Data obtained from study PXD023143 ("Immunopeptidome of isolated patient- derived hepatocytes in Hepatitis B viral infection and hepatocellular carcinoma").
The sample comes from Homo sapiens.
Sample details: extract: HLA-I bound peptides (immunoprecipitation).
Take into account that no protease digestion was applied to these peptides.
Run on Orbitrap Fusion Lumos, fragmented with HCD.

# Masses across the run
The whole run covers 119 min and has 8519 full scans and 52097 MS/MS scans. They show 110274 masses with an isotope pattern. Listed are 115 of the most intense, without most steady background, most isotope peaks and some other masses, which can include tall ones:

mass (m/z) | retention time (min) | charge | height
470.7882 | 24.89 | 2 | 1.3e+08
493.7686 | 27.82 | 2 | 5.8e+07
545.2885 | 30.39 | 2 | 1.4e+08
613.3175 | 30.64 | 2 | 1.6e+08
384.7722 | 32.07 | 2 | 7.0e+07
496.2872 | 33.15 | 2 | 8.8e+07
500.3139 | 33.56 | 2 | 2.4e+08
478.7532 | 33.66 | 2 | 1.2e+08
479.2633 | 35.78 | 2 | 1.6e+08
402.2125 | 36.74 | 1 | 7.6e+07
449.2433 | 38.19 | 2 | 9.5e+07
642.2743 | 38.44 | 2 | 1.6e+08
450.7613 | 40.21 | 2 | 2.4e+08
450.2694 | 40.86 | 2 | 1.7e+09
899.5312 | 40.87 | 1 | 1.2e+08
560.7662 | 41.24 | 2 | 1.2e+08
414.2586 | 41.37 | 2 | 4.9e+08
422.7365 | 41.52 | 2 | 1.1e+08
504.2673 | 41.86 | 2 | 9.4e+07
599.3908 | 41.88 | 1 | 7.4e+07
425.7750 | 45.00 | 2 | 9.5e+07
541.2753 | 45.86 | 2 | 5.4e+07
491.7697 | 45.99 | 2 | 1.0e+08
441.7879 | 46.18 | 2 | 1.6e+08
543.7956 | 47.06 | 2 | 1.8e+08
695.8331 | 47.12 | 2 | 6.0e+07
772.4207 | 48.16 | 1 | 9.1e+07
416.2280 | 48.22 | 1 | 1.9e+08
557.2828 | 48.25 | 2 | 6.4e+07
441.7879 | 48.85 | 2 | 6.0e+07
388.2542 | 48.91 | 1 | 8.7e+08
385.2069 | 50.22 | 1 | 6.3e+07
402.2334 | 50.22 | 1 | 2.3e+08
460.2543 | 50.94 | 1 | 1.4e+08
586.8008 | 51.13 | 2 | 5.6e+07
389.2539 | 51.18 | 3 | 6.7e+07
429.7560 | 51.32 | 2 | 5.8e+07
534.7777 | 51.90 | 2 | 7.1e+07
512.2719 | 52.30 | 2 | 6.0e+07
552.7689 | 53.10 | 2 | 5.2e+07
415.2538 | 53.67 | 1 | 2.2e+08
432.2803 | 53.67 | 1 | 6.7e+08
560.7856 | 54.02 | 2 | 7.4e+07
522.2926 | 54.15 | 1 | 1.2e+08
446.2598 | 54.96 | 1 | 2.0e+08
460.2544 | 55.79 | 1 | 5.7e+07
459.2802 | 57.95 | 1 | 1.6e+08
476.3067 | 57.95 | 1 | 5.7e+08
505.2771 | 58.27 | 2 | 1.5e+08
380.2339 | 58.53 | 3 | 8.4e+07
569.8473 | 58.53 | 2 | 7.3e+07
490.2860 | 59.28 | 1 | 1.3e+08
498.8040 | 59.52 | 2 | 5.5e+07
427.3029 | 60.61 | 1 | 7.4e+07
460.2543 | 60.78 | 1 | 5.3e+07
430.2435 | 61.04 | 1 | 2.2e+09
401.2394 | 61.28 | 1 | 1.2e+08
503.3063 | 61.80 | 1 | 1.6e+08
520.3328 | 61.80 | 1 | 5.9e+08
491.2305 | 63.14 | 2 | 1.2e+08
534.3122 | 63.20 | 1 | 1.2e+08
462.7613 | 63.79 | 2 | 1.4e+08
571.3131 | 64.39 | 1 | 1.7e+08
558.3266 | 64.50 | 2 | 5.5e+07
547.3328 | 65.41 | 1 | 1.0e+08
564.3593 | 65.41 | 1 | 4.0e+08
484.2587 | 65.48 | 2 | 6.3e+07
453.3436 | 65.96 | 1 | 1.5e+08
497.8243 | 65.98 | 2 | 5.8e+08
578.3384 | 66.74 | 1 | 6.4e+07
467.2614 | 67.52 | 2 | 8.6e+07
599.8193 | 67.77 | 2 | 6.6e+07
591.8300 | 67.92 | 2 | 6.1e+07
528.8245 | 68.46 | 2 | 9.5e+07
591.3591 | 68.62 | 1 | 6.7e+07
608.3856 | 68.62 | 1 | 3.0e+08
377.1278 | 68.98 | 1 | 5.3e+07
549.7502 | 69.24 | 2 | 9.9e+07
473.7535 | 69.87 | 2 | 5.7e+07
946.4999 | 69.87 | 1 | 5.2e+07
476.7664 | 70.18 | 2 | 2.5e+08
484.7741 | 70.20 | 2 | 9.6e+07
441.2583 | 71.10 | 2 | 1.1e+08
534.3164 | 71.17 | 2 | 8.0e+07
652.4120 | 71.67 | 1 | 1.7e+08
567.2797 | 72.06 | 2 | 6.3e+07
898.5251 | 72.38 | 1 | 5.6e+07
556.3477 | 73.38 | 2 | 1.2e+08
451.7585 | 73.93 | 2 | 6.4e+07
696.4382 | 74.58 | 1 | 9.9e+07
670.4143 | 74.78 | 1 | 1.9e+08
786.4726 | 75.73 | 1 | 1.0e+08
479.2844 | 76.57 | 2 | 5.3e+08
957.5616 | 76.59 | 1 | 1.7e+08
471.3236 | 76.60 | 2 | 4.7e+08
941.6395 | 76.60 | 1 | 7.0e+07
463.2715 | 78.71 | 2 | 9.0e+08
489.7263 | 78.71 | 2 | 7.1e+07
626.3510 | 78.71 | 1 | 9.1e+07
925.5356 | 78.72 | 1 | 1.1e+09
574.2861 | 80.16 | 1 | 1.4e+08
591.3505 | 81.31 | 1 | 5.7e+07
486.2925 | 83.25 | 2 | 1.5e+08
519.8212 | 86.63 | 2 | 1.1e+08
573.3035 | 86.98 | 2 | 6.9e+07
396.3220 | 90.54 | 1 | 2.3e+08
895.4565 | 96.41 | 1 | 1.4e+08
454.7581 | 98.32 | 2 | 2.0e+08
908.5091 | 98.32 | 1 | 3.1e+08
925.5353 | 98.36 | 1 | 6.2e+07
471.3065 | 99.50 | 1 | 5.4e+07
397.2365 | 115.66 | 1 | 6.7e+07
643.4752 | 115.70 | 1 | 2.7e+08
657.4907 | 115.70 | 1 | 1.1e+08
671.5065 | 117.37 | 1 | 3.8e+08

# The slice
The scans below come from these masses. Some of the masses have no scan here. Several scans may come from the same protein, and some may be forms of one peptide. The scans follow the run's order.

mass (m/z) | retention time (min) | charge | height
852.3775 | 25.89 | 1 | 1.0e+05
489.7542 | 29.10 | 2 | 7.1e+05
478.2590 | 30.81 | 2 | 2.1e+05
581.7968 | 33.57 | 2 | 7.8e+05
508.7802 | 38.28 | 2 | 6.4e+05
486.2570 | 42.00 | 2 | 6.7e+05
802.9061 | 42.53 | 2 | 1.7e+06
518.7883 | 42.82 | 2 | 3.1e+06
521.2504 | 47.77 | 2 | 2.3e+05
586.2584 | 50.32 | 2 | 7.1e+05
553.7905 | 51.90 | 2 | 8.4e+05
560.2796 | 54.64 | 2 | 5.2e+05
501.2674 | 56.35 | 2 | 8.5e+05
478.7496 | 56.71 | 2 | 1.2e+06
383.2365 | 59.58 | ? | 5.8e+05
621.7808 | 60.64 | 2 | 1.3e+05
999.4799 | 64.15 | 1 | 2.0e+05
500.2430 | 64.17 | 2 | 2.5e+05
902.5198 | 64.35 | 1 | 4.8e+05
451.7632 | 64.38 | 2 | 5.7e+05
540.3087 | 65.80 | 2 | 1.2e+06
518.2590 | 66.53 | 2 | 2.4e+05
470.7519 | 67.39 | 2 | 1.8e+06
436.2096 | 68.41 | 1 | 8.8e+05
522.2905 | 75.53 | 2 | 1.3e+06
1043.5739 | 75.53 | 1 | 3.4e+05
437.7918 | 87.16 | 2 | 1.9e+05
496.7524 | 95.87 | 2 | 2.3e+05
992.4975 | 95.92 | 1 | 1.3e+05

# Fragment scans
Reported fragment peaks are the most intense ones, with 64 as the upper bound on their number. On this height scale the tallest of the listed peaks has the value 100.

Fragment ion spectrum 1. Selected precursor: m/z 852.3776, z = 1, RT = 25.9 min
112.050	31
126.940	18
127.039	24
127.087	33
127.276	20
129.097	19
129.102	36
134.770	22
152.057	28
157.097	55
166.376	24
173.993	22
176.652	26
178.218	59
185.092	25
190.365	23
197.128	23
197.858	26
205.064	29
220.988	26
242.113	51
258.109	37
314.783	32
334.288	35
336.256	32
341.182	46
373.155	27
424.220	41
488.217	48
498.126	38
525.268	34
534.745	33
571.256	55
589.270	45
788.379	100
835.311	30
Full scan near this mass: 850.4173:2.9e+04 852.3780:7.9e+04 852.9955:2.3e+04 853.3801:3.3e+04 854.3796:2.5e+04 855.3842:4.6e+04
Matched peaks: 788.38 parent-CH4SO, 571.26 b_6-H2O, 157.10 a_2, 488.22 b_5, 341.18 b_4, 589.27 b_6, 424.22 b_5-CH4SO, 525.27 b_6-CH4SO, 185.09 b_2
Possible peptides:
- SPVGM(ox)TSSA (confidence 0.90)
Source protein: Nuclear receptor coactivator 1 (NCOA1, Q15788)

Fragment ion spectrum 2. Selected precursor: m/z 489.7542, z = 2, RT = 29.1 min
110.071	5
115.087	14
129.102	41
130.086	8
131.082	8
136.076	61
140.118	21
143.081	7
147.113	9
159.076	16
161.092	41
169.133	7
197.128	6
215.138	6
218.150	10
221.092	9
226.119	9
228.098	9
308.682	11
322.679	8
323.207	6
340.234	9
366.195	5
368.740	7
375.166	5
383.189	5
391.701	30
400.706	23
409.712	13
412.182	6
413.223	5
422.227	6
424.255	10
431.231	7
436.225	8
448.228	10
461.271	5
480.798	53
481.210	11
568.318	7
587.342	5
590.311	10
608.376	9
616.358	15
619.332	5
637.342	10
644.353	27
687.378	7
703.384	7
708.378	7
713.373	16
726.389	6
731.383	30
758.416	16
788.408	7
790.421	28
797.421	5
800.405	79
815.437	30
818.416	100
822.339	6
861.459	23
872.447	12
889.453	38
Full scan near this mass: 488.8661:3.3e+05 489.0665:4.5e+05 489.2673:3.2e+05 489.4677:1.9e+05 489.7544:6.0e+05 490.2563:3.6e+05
Matched peaks: 818.42 b_8, 800.41 b_8-H2O, 136.08 imm Y, 161.09 y_2, 889.45 b_9, 815.44 y_9, 731.38 b_7, 790.42 a_8, 644.35 b_6, 400.71 b_8-H2O++, 861.46 a_9, 758.42 y_8, 159.08 SA internal, 713.37 b_7-H2O, 616.36 a_6, 409.71 b_8++, 448.23 b_4, 221.09 b_2, 322.68 b_6++, 436.23 b_9-H2O++, 131.08 SA-CO internal, 169.13 PV-CO internal, 703.38 a_7, 687.38 y_7, 143.08 y_2-H2O, 197.13 PV internal, 366.20 b_7++, 797.42 y_9-H2O
Possible peptides:
- YGARPVSSAA (confidence 0.99)
Source protein: Keratin, type I cytoskeletal 18 (KRT18, P05783) (or a close relative)

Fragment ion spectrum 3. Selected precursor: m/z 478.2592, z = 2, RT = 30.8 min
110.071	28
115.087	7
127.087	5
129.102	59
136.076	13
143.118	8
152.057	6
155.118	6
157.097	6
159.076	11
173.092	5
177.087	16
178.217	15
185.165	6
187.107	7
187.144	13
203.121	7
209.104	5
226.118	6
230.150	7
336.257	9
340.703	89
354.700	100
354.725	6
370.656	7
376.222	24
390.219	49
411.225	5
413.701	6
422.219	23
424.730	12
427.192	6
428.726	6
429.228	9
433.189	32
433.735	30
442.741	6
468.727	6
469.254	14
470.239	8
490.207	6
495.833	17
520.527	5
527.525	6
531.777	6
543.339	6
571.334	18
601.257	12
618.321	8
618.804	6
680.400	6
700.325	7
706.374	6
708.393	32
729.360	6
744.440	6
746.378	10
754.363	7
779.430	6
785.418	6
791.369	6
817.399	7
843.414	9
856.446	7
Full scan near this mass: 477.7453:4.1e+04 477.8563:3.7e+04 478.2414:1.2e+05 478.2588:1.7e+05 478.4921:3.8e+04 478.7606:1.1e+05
Matched peaks: 354.70 b_6++, 390.22 b_7++, 708.39 b_6, 433.74 b_8++, 110.07 imm H, 571.33 b_5, 177.09 y_2, 469.25 parent-H2O++, 424.73 b_8-H2O++, 159.08 y_2-H2O, 856.45 y_8, 428.73 y_8++, 680.40 a_6, 779.43 b_7, 543.34 a_5
Possible peptides:
- VPRAFHASA (confidence 0.95)
Source protein: Ubiquinone biosynthesis protein COQ9, mitochondrial (COQ9, O75208)

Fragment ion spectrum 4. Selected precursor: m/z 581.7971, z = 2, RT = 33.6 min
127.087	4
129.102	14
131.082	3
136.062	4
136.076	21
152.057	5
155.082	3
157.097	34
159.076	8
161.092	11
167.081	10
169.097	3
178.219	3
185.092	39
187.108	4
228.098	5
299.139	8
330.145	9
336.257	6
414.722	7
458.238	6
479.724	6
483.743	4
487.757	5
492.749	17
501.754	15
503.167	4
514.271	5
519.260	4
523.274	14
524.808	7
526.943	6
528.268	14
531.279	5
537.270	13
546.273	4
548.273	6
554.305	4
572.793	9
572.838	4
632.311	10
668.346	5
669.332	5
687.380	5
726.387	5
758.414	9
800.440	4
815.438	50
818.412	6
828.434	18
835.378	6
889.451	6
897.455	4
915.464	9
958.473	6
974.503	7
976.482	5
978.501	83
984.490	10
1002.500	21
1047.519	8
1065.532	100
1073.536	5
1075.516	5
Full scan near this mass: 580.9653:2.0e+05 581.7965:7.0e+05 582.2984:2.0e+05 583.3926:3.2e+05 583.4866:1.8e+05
Against scan 2, this peptide measures about 184.09 Da heavier. Shared peaks include scan 2's y_2, y_7, y_8 and y_9. Shifted by that mass, divided by the ion's charge: that scan's b_4 to 632.31 (b_6 here), b_6 to 828.43 (b_8 here), b_6++ to 414.72 (b_8++ here), b_7 to 915.46 (b_9 here), b_7++ to 458.24 (b_9++ here).
Matched peaks: 1065.53 y_11, 978.50 y_10, 815.44 y_9, 185.09 b_2, 157.10 a_2, 1002.50 b_10, 136.08 imm Y, 828.43 b_8, 492.75 b_10-H2O++, 501.75 b_10++, 528.27 b_11-H2O++, 537.27 b_11++, 161.09 y_2, 167.08 b_2-H2O, 984.49 b_10-H2O, 632.31 b_6, 330.15 b_3-H2O, 915.46 b_9, 572.79 parent-H2O++, 758.41 y_8, 159.08 SA internal, 1047.52 y_11-H2O, 414.72 b_8++, 974.50 a_10, 458.24 b_9++, 531.28 y_6, 687.38 y_7, 1073.54 b_11, 800.44 a_8, 897.46 b_9-H2O, 187.11 VS internal, 131.08 SA-CO internal, 169.10 VS-H2O internal
Possible peptides:
- PSYGARPVSSAA (confidence 0.99)
Source protein: Keratin, type I cytoskeletal 18 (KRT18, P05783) (or a close relative)

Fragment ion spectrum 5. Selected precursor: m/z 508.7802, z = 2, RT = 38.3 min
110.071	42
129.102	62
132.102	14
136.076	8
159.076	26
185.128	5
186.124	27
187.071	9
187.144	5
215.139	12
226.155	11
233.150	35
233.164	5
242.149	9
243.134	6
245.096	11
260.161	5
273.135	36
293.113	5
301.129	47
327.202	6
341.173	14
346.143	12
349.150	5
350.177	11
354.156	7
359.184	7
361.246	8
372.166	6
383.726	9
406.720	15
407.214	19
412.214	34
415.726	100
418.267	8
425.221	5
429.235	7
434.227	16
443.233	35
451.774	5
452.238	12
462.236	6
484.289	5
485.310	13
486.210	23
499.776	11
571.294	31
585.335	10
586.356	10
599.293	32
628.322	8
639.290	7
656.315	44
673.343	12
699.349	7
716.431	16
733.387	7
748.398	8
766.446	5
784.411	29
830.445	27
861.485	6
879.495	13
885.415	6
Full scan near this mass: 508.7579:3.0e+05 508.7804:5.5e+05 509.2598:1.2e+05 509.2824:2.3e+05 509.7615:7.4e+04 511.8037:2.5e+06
Matched peaks: 301.13 b_2, 656.32 b_6, 110.07 imm H, 273.14 a_2, 443.23 b_8++, 233.15 y_2, 599.29 b_5, 784.41 b_7, 186.12 GK internal, 486.21 b_4, 434.23 b_8-H2O++, 716.43 y_7, 132.10 y_1, 879.50 y_8, 215.14 y_2-H2O, 499.78 parent-H2O++, 136.08 imm Y, 361.25 y_3, 628.32 a_6, 418.27 y_4, 639.29 b_6-NH3, 354.16 b_3-H2O, 861.49 y_8-H2O, 372.17 b_3, 462.24 YANI internal, 349.15 YAN internal
Possible peptides:
- HYANIGKTL (confidence 0.99)
Source protein: Regulator of microtubule dynamics protein 2 (RMDN2, Q96LZ7)
Likely co-fragmented peptide: DAPM(ox)TPKQI (2+, m/z 508.76): 187.07 b_2, 260.16 y_2, 485.31 y_4, 586.36 y_5, 733.39 y_6, 830.45 y_7, 885.42 b_8

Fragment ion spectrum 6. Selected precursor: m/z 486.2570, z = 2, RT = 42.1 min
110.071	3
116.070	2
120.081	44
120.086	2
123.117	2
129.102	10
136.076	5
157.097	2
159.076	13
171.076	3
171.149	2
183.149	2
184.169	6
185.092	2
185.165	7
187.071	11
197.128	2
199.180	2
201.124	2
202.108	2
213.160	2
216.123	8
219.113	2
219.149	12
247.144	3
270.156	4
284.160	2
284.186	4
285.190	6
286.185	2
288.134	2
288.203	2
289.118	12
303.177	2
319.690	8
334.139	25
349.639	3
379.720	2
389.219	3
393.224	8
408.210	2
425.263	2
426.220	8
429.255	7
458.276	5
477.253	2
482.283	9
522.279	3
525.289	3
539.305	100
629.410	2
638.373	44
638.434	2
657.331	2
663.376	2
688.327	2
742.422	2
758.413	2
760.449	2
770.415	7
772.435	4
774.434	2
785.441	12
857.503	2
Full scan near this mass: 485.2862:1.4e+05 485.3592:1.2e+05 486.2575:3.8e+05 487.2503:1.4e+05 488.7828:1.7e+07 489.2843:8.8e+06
Matched peaks: 539.31 y_5, 638.37 y_6, 120.08 imm F, 334.14 b_3, 159.08 a_2, 219.15 FV-CO internal, 785.44 y_7, 187.07 b_2, 129.10 VG-CO internal, 482.28 y_4, 393.22 y_7++, 319.69 y_6++, 270.16 y_5++, 247.14 FV internal, 522.28 y_5-NH3, 110.07 imm H, 425.26 y_3, 408.21 GGHR internal, 288.20 y_2, 219.11 AF internal, 157.10 VG internal, 477.25 parent-H2O++
Possible peptides:
- DAFVGGHRI (confidence 0.99)
Source protein: Phospholipid-transporting ATPase ABCA3 (ABCA3, Q99758)

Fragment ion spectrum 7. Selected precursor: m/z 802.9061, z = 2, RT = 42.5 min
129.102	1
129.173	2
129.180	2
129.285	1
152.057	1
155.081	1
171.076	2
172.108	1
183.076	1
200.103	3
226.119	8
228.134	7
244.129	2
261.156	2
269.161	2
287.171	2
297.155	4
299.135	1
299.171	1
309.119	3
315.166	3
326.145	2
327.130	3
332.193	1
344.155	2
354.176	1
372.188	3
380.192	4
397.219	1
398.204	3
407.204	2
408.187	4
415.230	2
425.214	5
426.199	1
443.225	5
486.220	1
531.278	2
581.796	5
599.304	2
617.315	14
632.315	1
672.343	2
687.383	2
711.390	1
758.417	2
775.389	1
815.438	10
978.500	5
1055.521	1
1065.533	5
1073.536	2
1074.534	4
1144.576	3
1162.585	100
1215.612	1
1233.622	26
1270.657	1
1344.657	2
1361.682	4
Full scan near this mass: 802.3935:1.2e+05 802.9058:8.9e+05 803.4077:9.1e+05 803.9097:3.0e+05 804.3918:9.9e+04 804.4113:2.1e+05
Compared with scan 4, the neutral mass is about 442.22 Da heavier. Recurring here: scan 4's y_6, y_7, y_8, y_9, y_10 and y_11. Shifted by that mass: that scan's b_6 to 1074.53 (b_11 here), b_8 to 1270.66 (b_13 here).
Matched peaks: 1162.59 y_12, 1233.62 y_13, 617.32 y_13++, 815.44 y_9, 226.12 b_3-H2O, 228.13 VQ internal, 1065.53 y_11, 978.50 y_10, 443.23 b_5, 581.80 y_12++, 425.21 b_5-H2O, 1361.68 y_14, 297.16 QAP internal, 1074.53 b_11, 1144.58 y_12-H2O, 315.17 SVQ internal, 372.19 b_4, 200.10 QA internal, 415.23 a_5, 672.34 y_14-H2O++, 1344.66 y_14-NH3, 531.28 y_6, 244.13 b_3, 758.42 y_8, 687.38 y_7, 1270.66 b_13, 354.18 b_4-H2O, 299.17 VQA internal, 632.32 PSYGAR internal, 172.11 QA-CO internal, 426.20 b_5-NH3, 1215.61 y_13-H2O
Possible peptides:
- GSVQAPSYGARPVSSAA (confidence 0.99)
Source protein: Keratin, type I cytoskeletal 18 (KRT18, P05783) (or a close relative)

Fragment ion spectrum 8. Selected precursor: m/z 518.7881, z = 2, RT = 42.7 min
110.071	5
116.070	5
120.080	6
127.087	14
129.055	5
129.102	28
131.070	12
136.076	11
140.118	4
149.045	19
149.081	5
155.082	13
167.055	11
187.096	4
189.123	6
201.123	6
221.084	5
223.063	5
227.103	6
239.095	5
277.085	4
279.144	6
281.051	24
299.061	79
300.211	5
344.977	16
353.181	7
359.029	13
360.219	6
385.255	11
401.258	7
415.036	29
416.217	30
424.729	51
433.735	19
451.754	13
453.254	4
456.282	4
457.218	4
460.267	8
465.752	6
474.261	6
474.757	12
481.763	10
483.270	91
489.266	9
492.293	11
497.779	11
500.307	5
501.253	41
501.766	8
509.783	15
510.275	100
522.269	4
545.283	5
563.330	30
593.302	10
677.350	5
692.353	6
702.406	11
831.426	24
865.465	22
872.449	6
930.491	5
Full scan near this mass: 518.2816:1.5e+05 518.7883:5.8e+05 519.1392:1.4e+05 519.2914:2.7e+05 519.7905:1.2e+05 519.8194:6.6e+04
Matched peaks: 510.28 parent-NH3++, 424.73 b_7++, 563.33 y_5, 416.22 b_7-NH3++, 831.43 b_7-NH3, 865.47 y_7-NH3, 509.78 parent-H2O++, 127.09 a_2, 155.08 b_2, 136.08 imm Y, 702.41 y_6-NH3, 492.29 y_4, 481.76 y_8-NH3++, 692.35 b_6, 474.26 b_8++, 120.08 imm F, 465.75 b_8-NH3++, 189.12 y_2, 360.22 y_6++, 545.28 b_5, 930.49 b_8-NH3, 457.22 b_4-NH3
Possible peptides:
- GPYRAFRVA (confidence 0.99)
Source protein: Constitutive coactivator of PPAR-gamma-like protein 1 (FAM120A, Q9NZB2)

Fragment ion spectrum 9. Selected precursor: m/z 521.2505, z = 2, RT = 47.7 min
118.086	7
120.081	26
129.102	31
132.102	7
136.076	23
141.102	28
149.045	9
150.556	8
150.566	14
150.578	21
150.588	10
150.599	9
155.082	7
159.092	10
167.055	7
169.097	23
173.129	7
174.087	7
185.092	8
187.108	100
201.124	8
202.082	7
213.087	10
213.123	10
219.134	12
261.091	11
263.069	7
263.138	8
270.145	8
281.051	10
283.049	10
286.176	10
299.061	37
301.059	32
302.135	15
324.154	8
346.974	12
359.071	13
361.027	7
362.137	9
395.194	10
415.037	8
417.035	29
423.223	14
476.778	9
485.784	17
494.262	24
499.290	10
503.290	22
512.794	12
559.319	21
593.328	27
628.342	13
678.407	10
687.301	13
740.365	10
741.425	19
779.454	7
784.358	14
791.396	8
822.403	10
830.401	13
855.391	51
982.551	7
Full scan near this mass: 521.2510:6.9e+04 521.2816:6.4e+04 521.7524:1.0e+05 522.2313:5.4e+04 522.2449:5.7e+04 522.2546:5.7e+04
Matched peaks: 187.11 y_2, 855.39 b_8, 141.10 a_2, 593.33 b_6, 494.26 b_5, 169.10 b_2, 302.14 y_3, 423.22 PPEV internal, 687.30 PEVVM(ox)D internal, 395.19 b_4, 740.37 b_7, 362.14 VM(ox)D internal, 791.40 b_8-CH4SO, 324.15 PPE internal
Possible peptides:
- APPEVVM(ox)DPA (confidence 0.99)
Source protein: GTP-binding nuclear protein Ran (RAN, P62826)

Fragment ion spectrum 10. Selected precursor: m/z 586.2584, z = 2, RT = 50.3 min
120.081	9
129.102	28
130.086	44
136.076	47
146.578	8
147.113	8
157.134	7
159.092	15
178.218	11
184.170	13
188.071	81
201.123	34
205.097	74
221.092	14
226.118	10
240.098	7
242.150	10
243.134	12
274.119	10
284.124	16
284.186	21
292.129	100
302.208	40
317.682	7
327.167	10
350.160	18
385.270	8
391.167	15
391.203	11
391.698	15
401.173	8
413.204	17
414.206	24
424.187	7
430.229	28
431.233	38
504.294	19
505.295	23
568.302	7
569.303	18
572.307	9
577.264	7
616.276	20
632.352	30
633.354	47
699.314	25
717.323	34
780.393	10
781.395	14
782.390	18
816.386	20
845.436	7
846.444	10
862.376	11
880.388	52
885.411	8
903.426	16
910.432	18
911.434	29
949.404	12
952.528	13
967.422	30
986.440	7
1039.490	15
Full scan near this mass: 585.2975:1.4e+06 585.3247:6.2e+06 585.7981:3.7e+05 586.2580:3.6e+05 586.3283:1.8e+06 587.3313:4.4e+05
Matched peaks: 292.13 y_2, 205.10 y_1, 880.39 b_7, 136.08 imm Y, 717.32 b_6, 967.42 b_8, 699.31 b_6-H2O, 616.28 b_5, 816.39 b_7-CH4SO, 350.16 b_6-H2O++, 903.43 b_8-CH4SO, 391.17 b_3, 159.09 imm W, 949.40 b_8-H2O, 862.38 b_7-H2O, 327.17 b_3-CH4SO, 274.12 y_2-H2O, 577.26 PQTYS internal
Possible peptides:
- KM(ox)DPQTYSW (confidence 0.99)
Source protein: Protein transport protein Sec16B (SEC16B, Q96JE7)

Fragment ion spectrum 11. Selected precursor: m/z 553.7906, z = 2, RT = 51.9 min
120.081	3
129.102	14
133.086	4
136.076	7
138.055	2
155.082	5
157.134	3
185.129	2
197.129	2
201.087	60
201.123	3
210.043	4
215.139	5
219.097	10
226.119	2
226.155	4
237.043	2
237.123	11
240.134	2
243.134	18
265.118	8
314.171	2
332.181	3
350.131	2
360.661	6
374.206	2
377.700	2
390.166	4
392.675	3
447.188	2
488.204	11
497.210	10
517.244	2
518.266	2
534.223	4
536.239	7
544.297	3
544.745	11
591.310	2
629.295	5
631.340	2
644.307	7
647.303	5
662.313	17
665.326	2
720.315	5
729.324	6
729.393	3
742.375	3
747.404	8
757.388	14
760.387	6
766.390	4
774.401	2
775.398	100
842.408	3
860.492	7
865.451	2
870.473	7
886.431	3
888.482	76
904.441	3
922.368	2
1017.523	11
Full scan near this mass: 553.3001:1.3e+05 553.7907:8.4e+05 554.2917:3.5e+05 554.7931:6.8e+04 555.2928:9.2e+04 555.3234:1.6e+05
Matched peaks: 775.40 b_7, 888.48 b_8, 201.09 y_2-H2O, 243.13 LE internal, 662.31 b_6, 757.39 b_7-H2O, 1017.52 b_9, 219.10 y_2, 747.40 a_7, 870.47 b_8-H2O, 860.49 a_8, 136.08 imm Y, 644.31 b_6-H2O, 647.30 PYEGSI internal, 215.14 LE-CO internal, 390.17 PYE internal, 226.16 b_2, 534.22 PYEGS internal, 332.18 y_3, 201.12 SI internal, 447.19 PYEG internal, 314.17 y_3-H2O
Possible peptides:
- KPYEGSILEA (confidence 0.99)
Source protein: Glutamate dehydrogenase 1, mitochondrial (GLUD1, P00367)

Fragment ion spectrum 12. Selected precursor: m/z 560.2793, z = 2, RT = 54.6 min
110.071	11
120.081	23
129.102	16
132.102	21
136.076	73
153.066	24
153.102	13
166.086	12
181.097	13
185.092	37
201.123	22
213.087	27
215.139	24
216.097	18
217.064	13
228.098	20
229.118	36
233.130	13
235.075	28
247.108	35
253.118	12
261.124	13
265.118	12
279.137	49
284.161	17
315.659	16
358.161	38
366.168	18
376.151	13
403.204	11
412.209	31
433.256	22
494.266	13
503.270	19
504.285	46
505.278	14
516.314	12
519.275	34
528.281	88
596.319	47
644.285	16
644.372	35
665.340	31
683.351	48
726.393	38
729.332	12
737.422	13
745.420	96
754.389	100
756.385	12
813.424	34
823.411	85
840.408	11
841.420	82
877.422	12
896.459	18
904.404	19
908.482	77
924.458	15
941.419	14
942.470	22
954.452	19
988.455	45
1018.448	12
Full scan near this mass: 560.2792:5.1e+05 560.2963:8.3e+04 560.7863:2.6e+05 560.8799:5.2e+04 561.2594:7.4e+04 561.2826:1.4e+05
Matched peaks: 754.39 b_6, 528.28 parent-CH4SO++, 823.41 b_7-H2O, 841.42 b_7, 136.08 imm Y, 279.14 y_2, 683.35 b_5, 596.32 b_4, 988.46 b_8, 726.39 a_6, 813.42 a_7, 665.34 b_5-H2O, 412.21 b_7-H2O++, 215.14 y_2-CH4SO, 433.26 b_3, 132.10 y_1, 366.17 y_3, 924.46 b_8-CH4SO, 261.12 y_2-H2O
Possible peptides:
- RYLYSASM(ox)L (confidence 0.99)
Source protein: NEDD4-like E3 ubiquitin-protein ligase WWP1 (WWP1, Q9H0M0)

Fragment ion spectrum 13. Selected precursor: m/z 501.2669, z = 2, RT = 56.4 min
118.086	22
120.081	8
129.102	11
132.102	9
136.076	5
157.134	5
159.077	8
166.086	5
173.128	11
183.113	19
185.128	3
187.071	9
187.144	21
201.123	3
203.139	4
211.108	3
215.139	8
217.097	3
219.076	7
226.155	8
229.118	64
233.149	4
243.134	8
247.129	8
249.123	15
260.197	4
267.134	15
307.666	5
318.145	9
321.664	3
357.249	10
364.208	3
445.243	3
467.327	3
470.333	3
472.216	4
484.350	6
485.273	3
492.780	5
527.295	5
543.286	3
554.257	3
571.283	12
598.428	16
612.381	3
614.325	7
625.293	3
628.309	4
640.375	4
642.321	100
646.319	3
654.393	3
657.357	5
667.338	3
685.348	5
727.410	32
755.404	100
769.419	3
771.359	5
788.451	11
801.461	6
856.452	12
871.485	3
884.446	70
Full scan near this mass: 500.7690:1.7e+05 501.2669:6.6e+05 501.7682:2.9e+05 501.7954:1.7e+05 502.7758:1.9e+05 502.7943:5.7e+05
Matched peaks: 755.40 b_7, 642.32 b_6, 884.45 b_8, 229.12 y_2-H2O, 727.41 a_7, 118.09 y_1, 856.45 a_8, 571.28 b_5, 187.07 b_2, 215.14 IE-CO internal, 159.08 a_2, 247.13 y_2, 243.13 IE internal, 614.33 a_6, 157.13 AI-CO internal, 472.22 b_4, 185.13 AI internal, 321.66 b_6++, 543.29 a_5, 554.26 b_5-NH3, 625.29 b_6-NH3
Possible peptides:
- DAREVAIEV (confidence 0.99)
Source protein: Calcium/manganese antiporter SLC30A10 (SLC30A10, Q6XR72)

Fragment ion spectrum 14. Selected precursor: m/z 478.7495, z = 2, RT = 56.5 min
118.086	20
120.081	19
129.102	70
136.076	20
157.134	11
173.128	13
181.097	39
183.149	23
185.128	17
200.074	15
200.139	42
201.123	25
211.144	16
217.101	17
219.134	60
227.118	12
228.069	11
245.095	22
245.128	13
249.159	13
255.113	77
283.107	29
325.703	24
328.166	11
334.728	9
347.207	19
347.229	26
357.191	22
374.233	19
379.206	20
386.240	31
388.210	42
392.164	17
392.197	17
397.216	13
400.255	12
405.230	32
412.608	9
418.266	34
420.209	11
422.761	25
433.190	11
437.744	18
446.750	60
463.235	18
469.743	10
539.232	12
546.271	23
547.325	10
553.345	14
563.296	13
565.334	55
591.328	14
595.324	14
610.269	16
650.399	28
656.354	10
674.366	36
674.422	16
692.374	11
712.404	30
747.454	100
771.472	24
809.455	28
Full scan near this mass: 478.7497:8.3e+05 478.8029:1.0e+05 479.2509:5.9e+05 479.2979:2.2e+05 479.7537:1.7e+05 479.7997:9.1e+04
Matched peaks: 219.13 y_2, 446.75 parent-CH4SO++, 565.33 y_5, 181.10 b_2-CH4SO, 674.37 b_6-CH4SO, 418.27 y_4, 405.23 y_7++, 712.40 y_6, 809.46 y_7, 347.23 y_3, 201.12 y_2-H2O, 546.27 b_5-CH4SO, 245.10 b_2, 118.09 y_1, 347.21 FAK internal, 120.08 imm F, 463.24 PFFA internal, 392.16 b_3, 217.10 a_2, 392.20 PFF internal, 610.27 b_5, 591.33 PFFAK internal, 400.26 y_4-H2O, 539.23 b_4, 420.21 b_7++, 328.17 b_3-CH4SO, 692.37 PFFAKT internal, 469.74 parent-H2O++, 547.33 y_5-H2O
Possible peptides:
- M(ox)PFFAKTV (confidence 0.99)
Source protein: RNA polymerase-associated protein RTF1 homolog (RTF1, Q92541)

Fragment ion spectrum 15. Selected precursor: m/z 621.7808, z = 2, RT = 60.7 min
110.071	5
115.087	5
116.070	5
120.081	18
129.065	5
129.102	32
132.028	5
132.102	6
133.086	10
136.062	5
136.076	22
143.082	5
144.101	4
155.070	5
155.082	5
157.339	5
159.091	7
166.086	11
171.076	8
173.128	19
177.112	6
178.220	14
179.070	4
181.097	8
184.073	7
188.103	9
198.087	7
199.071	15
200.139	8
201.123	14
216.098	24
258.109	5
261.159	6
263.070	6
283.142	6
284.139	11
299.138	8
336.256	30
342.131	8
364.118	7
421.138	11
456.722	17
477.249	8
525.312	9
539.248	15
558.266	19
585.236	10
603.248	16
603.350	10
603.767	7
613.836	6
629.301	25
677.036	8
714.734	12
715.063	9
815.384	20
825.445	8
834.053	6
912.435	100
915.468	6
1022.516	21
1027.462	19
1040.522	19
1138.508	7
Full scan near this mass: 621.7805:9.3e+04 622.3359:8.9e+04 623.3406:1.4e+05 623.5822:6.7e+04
Matched peaks: no assignments
Possible peptides: none found

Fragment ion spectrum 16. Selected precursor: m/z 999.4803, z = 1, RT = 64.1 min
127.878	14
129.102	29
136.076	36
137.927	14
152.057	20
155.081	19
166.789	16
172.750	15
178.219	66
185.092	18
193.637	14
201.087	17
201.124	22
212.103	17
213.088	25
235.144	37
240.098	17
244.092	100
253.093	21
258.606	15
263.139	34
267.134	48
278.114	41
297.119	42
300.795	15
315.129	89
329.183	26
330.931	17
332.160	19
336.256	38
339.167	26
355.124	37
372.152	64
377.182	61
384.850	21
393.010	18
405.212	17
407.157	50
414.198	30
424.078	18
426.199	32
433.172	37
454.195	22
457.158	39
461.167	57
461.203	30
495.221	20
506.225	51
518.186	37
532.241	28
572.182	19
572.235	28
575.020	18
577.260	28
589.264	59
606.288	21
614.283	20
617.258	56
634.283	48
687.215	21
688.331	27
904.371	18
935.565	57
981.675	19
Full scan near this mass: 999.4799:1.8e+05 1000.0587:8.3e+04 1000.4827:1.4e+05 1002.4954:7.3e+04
Matched peaks: 315.13 NEA internal, 372.15 NEAG internal, 377.18 b_3, 617.26 b_6-NH3, 506.23 b_4, 407.16 YNE internal, 267.13 y_2, 634.28 b_6, 297.12 NEA-H2O internal, 235.14 a_2, 136.08 imm Y, 263.14 b_2, 577.26 b_5, 329.18 AGVT internal, 606.29 a_6, 405.21 y_4-H2O
Possible peptides:
- VYNEAGVTF (confidence 0.99)
Source protein: Glutamate dehydrogenase 1, mitochondrial (GLUD1, P00367)

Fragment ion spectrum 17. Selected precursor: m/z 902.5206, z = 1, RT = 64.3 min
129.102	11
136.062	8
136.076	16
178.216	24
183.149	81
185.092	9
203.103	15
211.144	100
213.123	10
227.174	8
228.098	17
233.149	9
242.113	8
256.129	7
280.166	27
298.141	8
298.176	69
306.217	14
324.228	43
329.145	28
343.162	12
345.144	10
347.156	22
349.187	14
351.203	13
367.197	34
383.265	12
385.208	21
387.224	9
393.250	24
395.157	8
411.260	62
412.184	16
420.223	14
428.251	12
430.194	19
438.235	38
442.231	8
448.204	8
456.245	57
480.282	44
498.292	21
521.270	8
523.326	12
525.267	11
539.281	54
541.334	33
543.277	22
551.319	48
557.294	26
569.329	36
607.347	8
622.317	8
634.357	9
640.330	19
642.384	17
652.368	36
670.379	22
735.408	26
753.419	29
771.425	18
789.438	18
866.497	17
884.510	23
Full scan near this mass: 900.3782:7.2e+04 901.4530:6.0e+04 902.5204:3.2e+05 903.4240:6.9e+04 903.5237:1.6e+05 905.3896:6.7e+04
Matched peaks: 211.14 b_2, 183.15 a_2, 298.18 PIS internal, 411.26 b_4, 456.25 PISSA internal, 551.32 b_6-H2O, 480.28 b_5-H2O, 324.23 b_3, 569.33 b_6, 652.37 b_7-H2O, 541.33 a_6, 753.42 b_8-H2O, 280.17 PIS-H2O internal, 557.29 PISSAT internal, 393.25 b_4-H2O, 884.51 parent-H2O, 670.38 b_7, 347.16 SSAT internal, 385.21 PISS internal, 498.29 b_5, 771.43 b_8, 789.44 y_8, 642.38 a_7, 203.10 TT internal, 383.27 a_4, 387.22 y_4-H2O, 233.15 y_2, 185.09 TT-H2O internal
Possible peptides:
- LPISSATTI (confidence 0.99)
Source protein: Biorientation of chromosomes in cell division protein 1-like 1 (BOD1L1, Q8NFC6)

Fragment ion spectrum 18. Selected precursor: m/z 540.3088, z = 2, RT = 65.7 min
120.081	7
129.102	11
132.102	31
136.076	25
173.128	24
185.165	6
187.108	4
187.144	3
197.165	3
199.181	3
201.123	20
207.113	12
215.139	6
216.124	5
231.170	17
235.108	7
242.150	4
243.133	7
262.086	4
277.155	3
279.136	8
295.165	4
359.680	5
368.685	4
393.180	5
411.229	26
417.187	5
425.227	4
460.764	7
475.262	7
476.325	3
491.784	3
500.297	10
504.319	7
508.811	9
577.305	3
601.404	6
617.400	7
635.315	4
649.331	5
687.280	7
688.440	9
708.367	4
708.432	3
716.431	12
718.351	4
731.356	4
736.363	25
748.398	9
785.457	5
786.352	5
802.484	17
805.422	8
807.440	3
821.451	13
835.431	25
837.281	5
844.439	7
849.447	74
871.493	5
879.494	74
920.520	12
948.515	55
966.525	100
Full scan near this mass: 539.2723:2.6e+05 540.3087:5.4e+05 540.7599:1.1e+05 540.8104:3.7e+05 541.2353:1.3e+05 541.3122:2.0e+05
Matched peaks: 966.53 y_8, 879.49 y_7, 849.45 b_7, 948.52 b_8, 132.10 y_1, 136.08 imm Y, 736.36 b_6, 173.13 a_2, 201.12 b_2, 231.17 y_2, 821.45 a_7, 920.52 a_8, 716.43 y_6, 215.14 TL internal, 601.40 y_5, 359.68 b_6-H2O++, 368.69 b_6++, 708.37 a_6, 635.32 b_5, 718.35 b_6-H2O, 425.23 b_7++, 187.14 TL-CO internal
Possible peptides:
- ISYDRTLVI (confidence 0.99)
Source protein: Phosphatidylinositol 5-phosphate 4-kinase type-2 gamma (PIP4K2C, Q8TBX8)

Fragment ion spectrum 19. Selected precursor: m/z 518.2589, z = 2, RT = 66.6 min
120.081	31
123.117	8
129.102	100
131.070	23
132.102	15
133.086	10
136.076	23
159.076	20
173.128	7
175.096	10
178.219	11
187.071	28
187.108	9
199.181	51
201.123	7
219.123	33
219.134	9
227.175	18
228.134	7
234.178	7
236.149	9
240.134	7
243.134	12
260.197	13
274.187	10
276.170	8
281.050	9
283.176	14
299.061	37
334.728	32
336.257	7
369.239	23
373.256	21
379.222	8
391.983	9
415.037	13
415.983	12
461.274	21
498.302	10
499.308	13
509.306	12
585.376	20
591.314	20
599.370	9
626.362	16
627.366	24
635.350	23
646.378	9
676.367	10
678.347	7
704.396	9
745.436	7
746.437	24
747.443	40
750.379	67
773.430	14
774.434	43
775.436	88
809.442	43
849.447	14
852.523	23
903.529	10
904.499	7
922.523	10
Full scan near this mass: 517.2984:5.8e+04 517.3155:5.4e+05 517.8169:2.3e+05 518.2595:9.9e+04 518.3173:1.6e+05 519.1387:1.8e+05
Matched peaks: 750.38 y_6, 120.08 imm F, 187.07 b_2, 635.35 y_5, 373.26 y_3, 159.08 a_2, 849.45 y_7, 274.19 y_2
Possible peptides:
- DAVDFDVRV (confidence 0.99)
Source protein: Brefeldin A-inhibited guanine nucleotide-exchange protein 1 (ARFGEF1, Q9Y6D6)

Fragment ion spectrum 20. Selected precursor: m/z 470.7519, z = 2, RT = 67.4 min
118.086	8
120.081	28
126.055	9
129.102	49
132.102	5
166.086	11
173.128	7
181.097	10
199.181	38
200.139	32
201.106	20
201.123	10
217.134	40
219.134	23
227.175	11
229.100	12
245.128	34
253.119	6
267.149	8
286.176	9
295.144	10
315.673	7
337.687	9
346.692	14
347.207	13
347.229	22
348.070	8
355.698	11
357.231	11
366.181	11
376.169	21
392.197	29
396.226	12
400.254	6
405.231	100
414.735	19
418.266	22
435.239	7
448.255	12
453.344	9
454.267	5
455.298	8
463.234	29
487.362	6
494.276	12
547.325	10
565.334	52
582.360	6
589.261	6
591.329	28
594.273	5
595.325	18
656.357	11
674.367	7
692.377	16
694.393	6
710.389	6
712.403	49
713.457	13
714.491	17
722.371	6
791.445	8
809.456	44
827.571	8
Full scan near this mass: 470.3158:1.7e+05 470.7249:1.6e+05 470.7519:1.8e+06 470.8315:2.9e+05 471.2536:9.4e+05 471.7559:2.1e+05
Compared with scan 14, this peptide measures about 16.00 Da lighter. Shared peaks include scan 14's y_1, y_2, y_3, y_4, y_5, y_6, y_7 and y_7++. Shifted by that mass: scan 14's b_2 to 229.10, b_3 to 376.17, b_5 to 594.27.
Matched peaks: 405.23 y_7++, 565.33 y_5, 712.40 y_6, 809.46 y_7, 217.13 PF-CO internal, 245.13 PF internal, 200.14 AK internal, 463.23 PFFA internal, 392.20 PFF internal, 591.33 PFFAK internal, 120.08 imm F, 219.13 y_2, 418.27 y_4, 347.23 y_3, 376.17 b_3, 201.11 a_2, 692.38 PFFAKT internal, 347.21 FAK internal, 396.23 y_7-H2O++, 448.26 FAKT internal, 494.28 FFAK internal, 229.10 b_2, 366.18 FFA internal, 201.12 y_2-H2O, 295.14 FF internal, 547.33 y_5-H2O, 267.15 FF-CO internal, 791.45 y_7-H2O, 118.09 y_1, 694.39 y_6-H2O, 722.37 b_6, 400.25 y_4-H2O, 594.27 b_5
Possible peptides:
- MPFFAKTV (confidence 0.99)
Source protein: RNA polymerase-associated protein RTF1 homolog (RTF1, Q92541)

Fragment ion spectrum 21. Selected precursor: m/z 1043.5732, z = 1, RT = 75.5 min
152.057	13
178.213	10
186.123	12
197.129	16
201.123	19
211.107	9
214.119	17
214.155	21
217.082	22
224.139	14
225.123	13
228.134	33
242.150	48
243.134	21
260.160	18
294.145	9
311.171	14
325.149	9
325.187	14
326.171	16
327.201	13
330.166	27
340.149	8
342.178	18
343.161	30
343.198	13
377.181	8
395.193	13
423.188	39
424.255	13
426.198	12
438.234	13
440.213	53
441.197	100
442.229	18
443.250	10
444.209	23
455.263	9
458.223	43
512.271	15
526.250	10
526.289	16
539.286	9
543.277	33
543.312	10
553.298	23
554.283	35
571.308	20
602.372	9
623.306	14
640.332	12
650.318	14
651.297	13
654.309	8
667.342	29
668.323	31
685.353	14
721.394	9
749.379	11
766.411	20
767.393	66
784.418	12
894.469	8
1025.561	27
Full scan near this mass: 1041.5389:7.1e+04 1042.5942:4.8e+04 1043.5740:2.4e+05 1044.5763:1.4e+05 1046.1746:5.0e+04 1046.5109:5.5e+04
Matched peaks: 441.20 b_4-NH3, 767.39 b_7-NH3, 440.21 b_4-H2O, 242.15 b_2, 458.22 b_4, 554.28 b_5-NH3, 228.13 LN internal, 668.32 b_6-NH3, 343.16 DLN internal, 667.34 b_6-H2O, 330.17 LTD internal, 1025.56 parent-H2O, 444.21 TDLN internal, 553.30 b_5-H2O, 217.08 TD internal, 214.16 a_2, 766.41 b_7-H2O, 571.31 b_5, 260.16 y_2, 442.23 DLNV internal, 342.18 NVQ internal, 214.12 NV internal, 685.35 b_6, 343.20 b_3, 327.20 LNV internal, 784.42 b_7, 186.12 NV-CO internal, 443.25 LTDL internal, 543.31 a_5, 455.26 y_4-H2O, 894.47 b_8-H2O
Possible peptides:
- QLTDLNVQL (confidence 0.99)
Source protein: Golgin subfamily A member 4 (GOLGA4, Q13439)

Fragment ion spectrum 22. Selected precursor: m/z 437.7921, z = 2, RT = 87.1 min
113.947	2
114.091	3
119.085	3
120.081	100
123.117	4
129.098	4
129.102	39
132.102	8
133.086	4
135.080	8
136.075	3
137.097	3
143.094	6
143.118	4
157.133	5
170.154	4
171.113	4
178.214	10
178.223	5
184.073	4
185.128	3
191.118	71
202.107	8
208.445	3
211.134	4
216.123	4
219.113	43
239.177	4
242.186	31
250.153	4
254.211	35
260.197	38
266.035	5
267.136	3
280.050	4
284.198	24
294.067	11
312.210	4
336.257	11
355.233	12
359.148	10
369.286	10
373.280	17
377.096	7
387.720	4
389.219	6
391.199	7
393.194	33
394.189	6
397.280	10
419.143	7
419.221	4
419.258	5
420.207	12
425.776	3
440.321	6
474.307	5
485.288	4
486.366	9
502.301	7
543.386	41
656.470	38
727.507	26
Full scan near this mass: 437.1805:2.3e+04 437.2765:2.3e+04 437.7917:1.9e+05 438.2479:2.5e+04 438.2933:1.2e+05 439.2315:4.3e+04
Matched peaks: 120.08 imm F, 191.12 a_2, 219.11 b_2, 543.39 y_5, 260.20 y_2, 656.47 y_6, 242.19 y_2-H2O, 727.51 y_7, 284.20 LGI internal, 373.28 y_3, 355.23 ALGI internal, 397.28 LGIL internal, 486.37 y_4, 132.10 y_1, 502.30 b_5, 389.22 b_4, 474.31 a_5, 157.13 AL-CO internal, 171.11 LG internal, 143.12 LG-CO internal, 185.13 AL internal, 114.09 y_1-H2O
Possible peptides:
- FALGILKI (confidence 0.99)
Source protein: N-alpha-acetyltransferase 35, NatC auxiliary subunit (NAA35, Q5VZE5)

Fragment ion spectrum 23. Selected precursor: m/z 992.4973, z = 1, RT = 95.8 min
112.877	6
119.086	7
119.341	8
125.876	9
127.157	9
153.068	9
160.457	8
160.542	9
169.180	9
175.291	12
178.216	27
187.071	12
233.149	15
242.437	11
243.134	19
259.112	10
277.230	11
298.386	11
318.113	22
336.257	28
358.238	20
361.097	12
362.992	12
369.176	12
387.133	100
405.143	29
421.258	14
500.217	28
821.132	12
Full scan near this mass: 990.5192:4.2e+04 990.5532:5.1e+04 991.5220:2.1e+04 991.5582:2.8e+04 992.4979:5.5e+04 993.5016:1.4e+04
Matched peaks: 387.13 b_4-H2O, 405.14 b_4, 500.22 b_5-H2O, 318.11 b_3, 243.13 LE internal, 233.15 y_2, 187.07 b_2
Possible peptides:
- DAMSILETI (confidence 0.99)
Source protein: Biorientation of chromosomes in cell division protein 1-like 1 (BOD1L1, Q8NFC6)

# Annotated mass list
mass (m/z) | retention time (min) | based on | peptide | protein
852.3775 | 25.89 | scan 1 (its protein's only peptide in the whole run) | SPVGM(ox)TSSA | NCOA1 (rests on one peptide)
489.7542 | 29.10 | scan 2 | YGARPVSSAA | KRT18 (or a close relative)
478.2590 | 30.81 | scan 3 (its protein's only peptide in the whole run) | VPRAFHASA | COQ9 (rests on one peptide)
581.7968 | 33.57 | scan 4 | PSYGARPVSSAA | KRT18 (or a close relative)
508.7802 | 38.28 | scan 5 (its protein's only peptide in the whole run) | HYANIGKTL | RMDN2 (rests on one peptide)
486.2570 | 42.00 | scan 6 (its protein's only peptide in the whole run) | DAFVGGHRI | ABCA3 (rests on one peptide)
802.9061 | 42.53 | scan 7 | GSVQAPSYGARPVSSAA | KRT18 (or a close relative)
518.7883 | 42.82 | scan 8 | GPYRAFRVA | FAM120A
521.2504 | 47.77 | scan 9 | APPEVVM(ox)DPA | RAN
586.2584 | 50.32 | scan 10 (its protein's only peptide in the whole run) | KM(ox)DPQTYSW | SEC16B (rests on one peptide)
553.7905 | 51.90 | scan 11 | KPYEGSILEA | GLUD1
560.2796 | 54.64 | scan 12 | RYLYSASM(ox)L | WWP1
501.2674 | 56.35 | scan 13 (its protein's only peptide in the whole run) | DAREVAIEV | SLC30A10 (rests on one peptide)
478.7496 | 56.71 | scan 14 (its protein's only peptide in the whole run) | M(ox)PFFAKTV | RTF1 (rests on one peptide)
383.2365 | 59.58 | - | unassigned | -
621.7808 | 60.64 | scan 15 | unassigned | -
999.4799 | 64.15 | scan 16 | VYNEAGVTF | GLUD1
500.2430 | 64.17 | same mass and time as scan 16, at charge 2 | VYNEAGVTF | GLUD1
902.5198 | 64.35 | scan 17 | LPISSATTI | BOD1L1
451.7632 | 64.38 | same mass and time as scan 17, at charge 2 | LPISSATTI | BOD1L1
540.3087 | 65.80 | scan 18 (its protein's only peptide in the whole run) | ISYDRTLVI | PIP4K2C (rests on one peptide)
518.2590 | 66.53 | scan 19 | DAVDFDVRV | ARFGEF1
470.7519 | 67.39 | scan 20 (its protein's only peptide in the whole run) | MPFFAKTV | RTF1 (rests on one peptide)
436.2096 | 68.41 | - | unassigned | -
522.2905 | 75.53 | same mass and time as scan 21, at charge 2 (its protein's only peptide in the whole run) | QLTDLNVQL | GOLGA4 (rests on one peptide)
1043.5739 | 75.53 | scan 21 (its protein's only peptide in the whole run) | QLTDLNVQL | GOLGA4 (rests on one peptide)
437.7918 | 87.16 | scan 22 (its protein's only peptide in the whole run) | FALGILKI | NAA35 (rests on one peptide)
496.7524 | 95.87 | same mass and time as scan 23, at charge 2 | DAMSILETI | BOD1L1
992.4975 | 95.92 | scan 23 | DAMSILETI | BOD1L1

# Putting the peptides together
- Scans 2, 4 and 7: 3 peptides of Keratin, type I cytoskeletal 18 (KRT18, P05783). These scans cover residues 17-33 of its 430 residues.
- Scans 11 and 16: 2 peptides of Glutamate dehydrogenase 1, mitochondrial (GLUD1, P00367). These scans cover residues 365-374 and 549-557 of its 558 residues.
- Scans 17 and 23: 2 peptides of Biorientation of chromosomes in cell division protein 1-like 1 (BOD1L1, Q8NFC6). These scans cover residues 200-208 and 2154-2162 of its 3051 residues.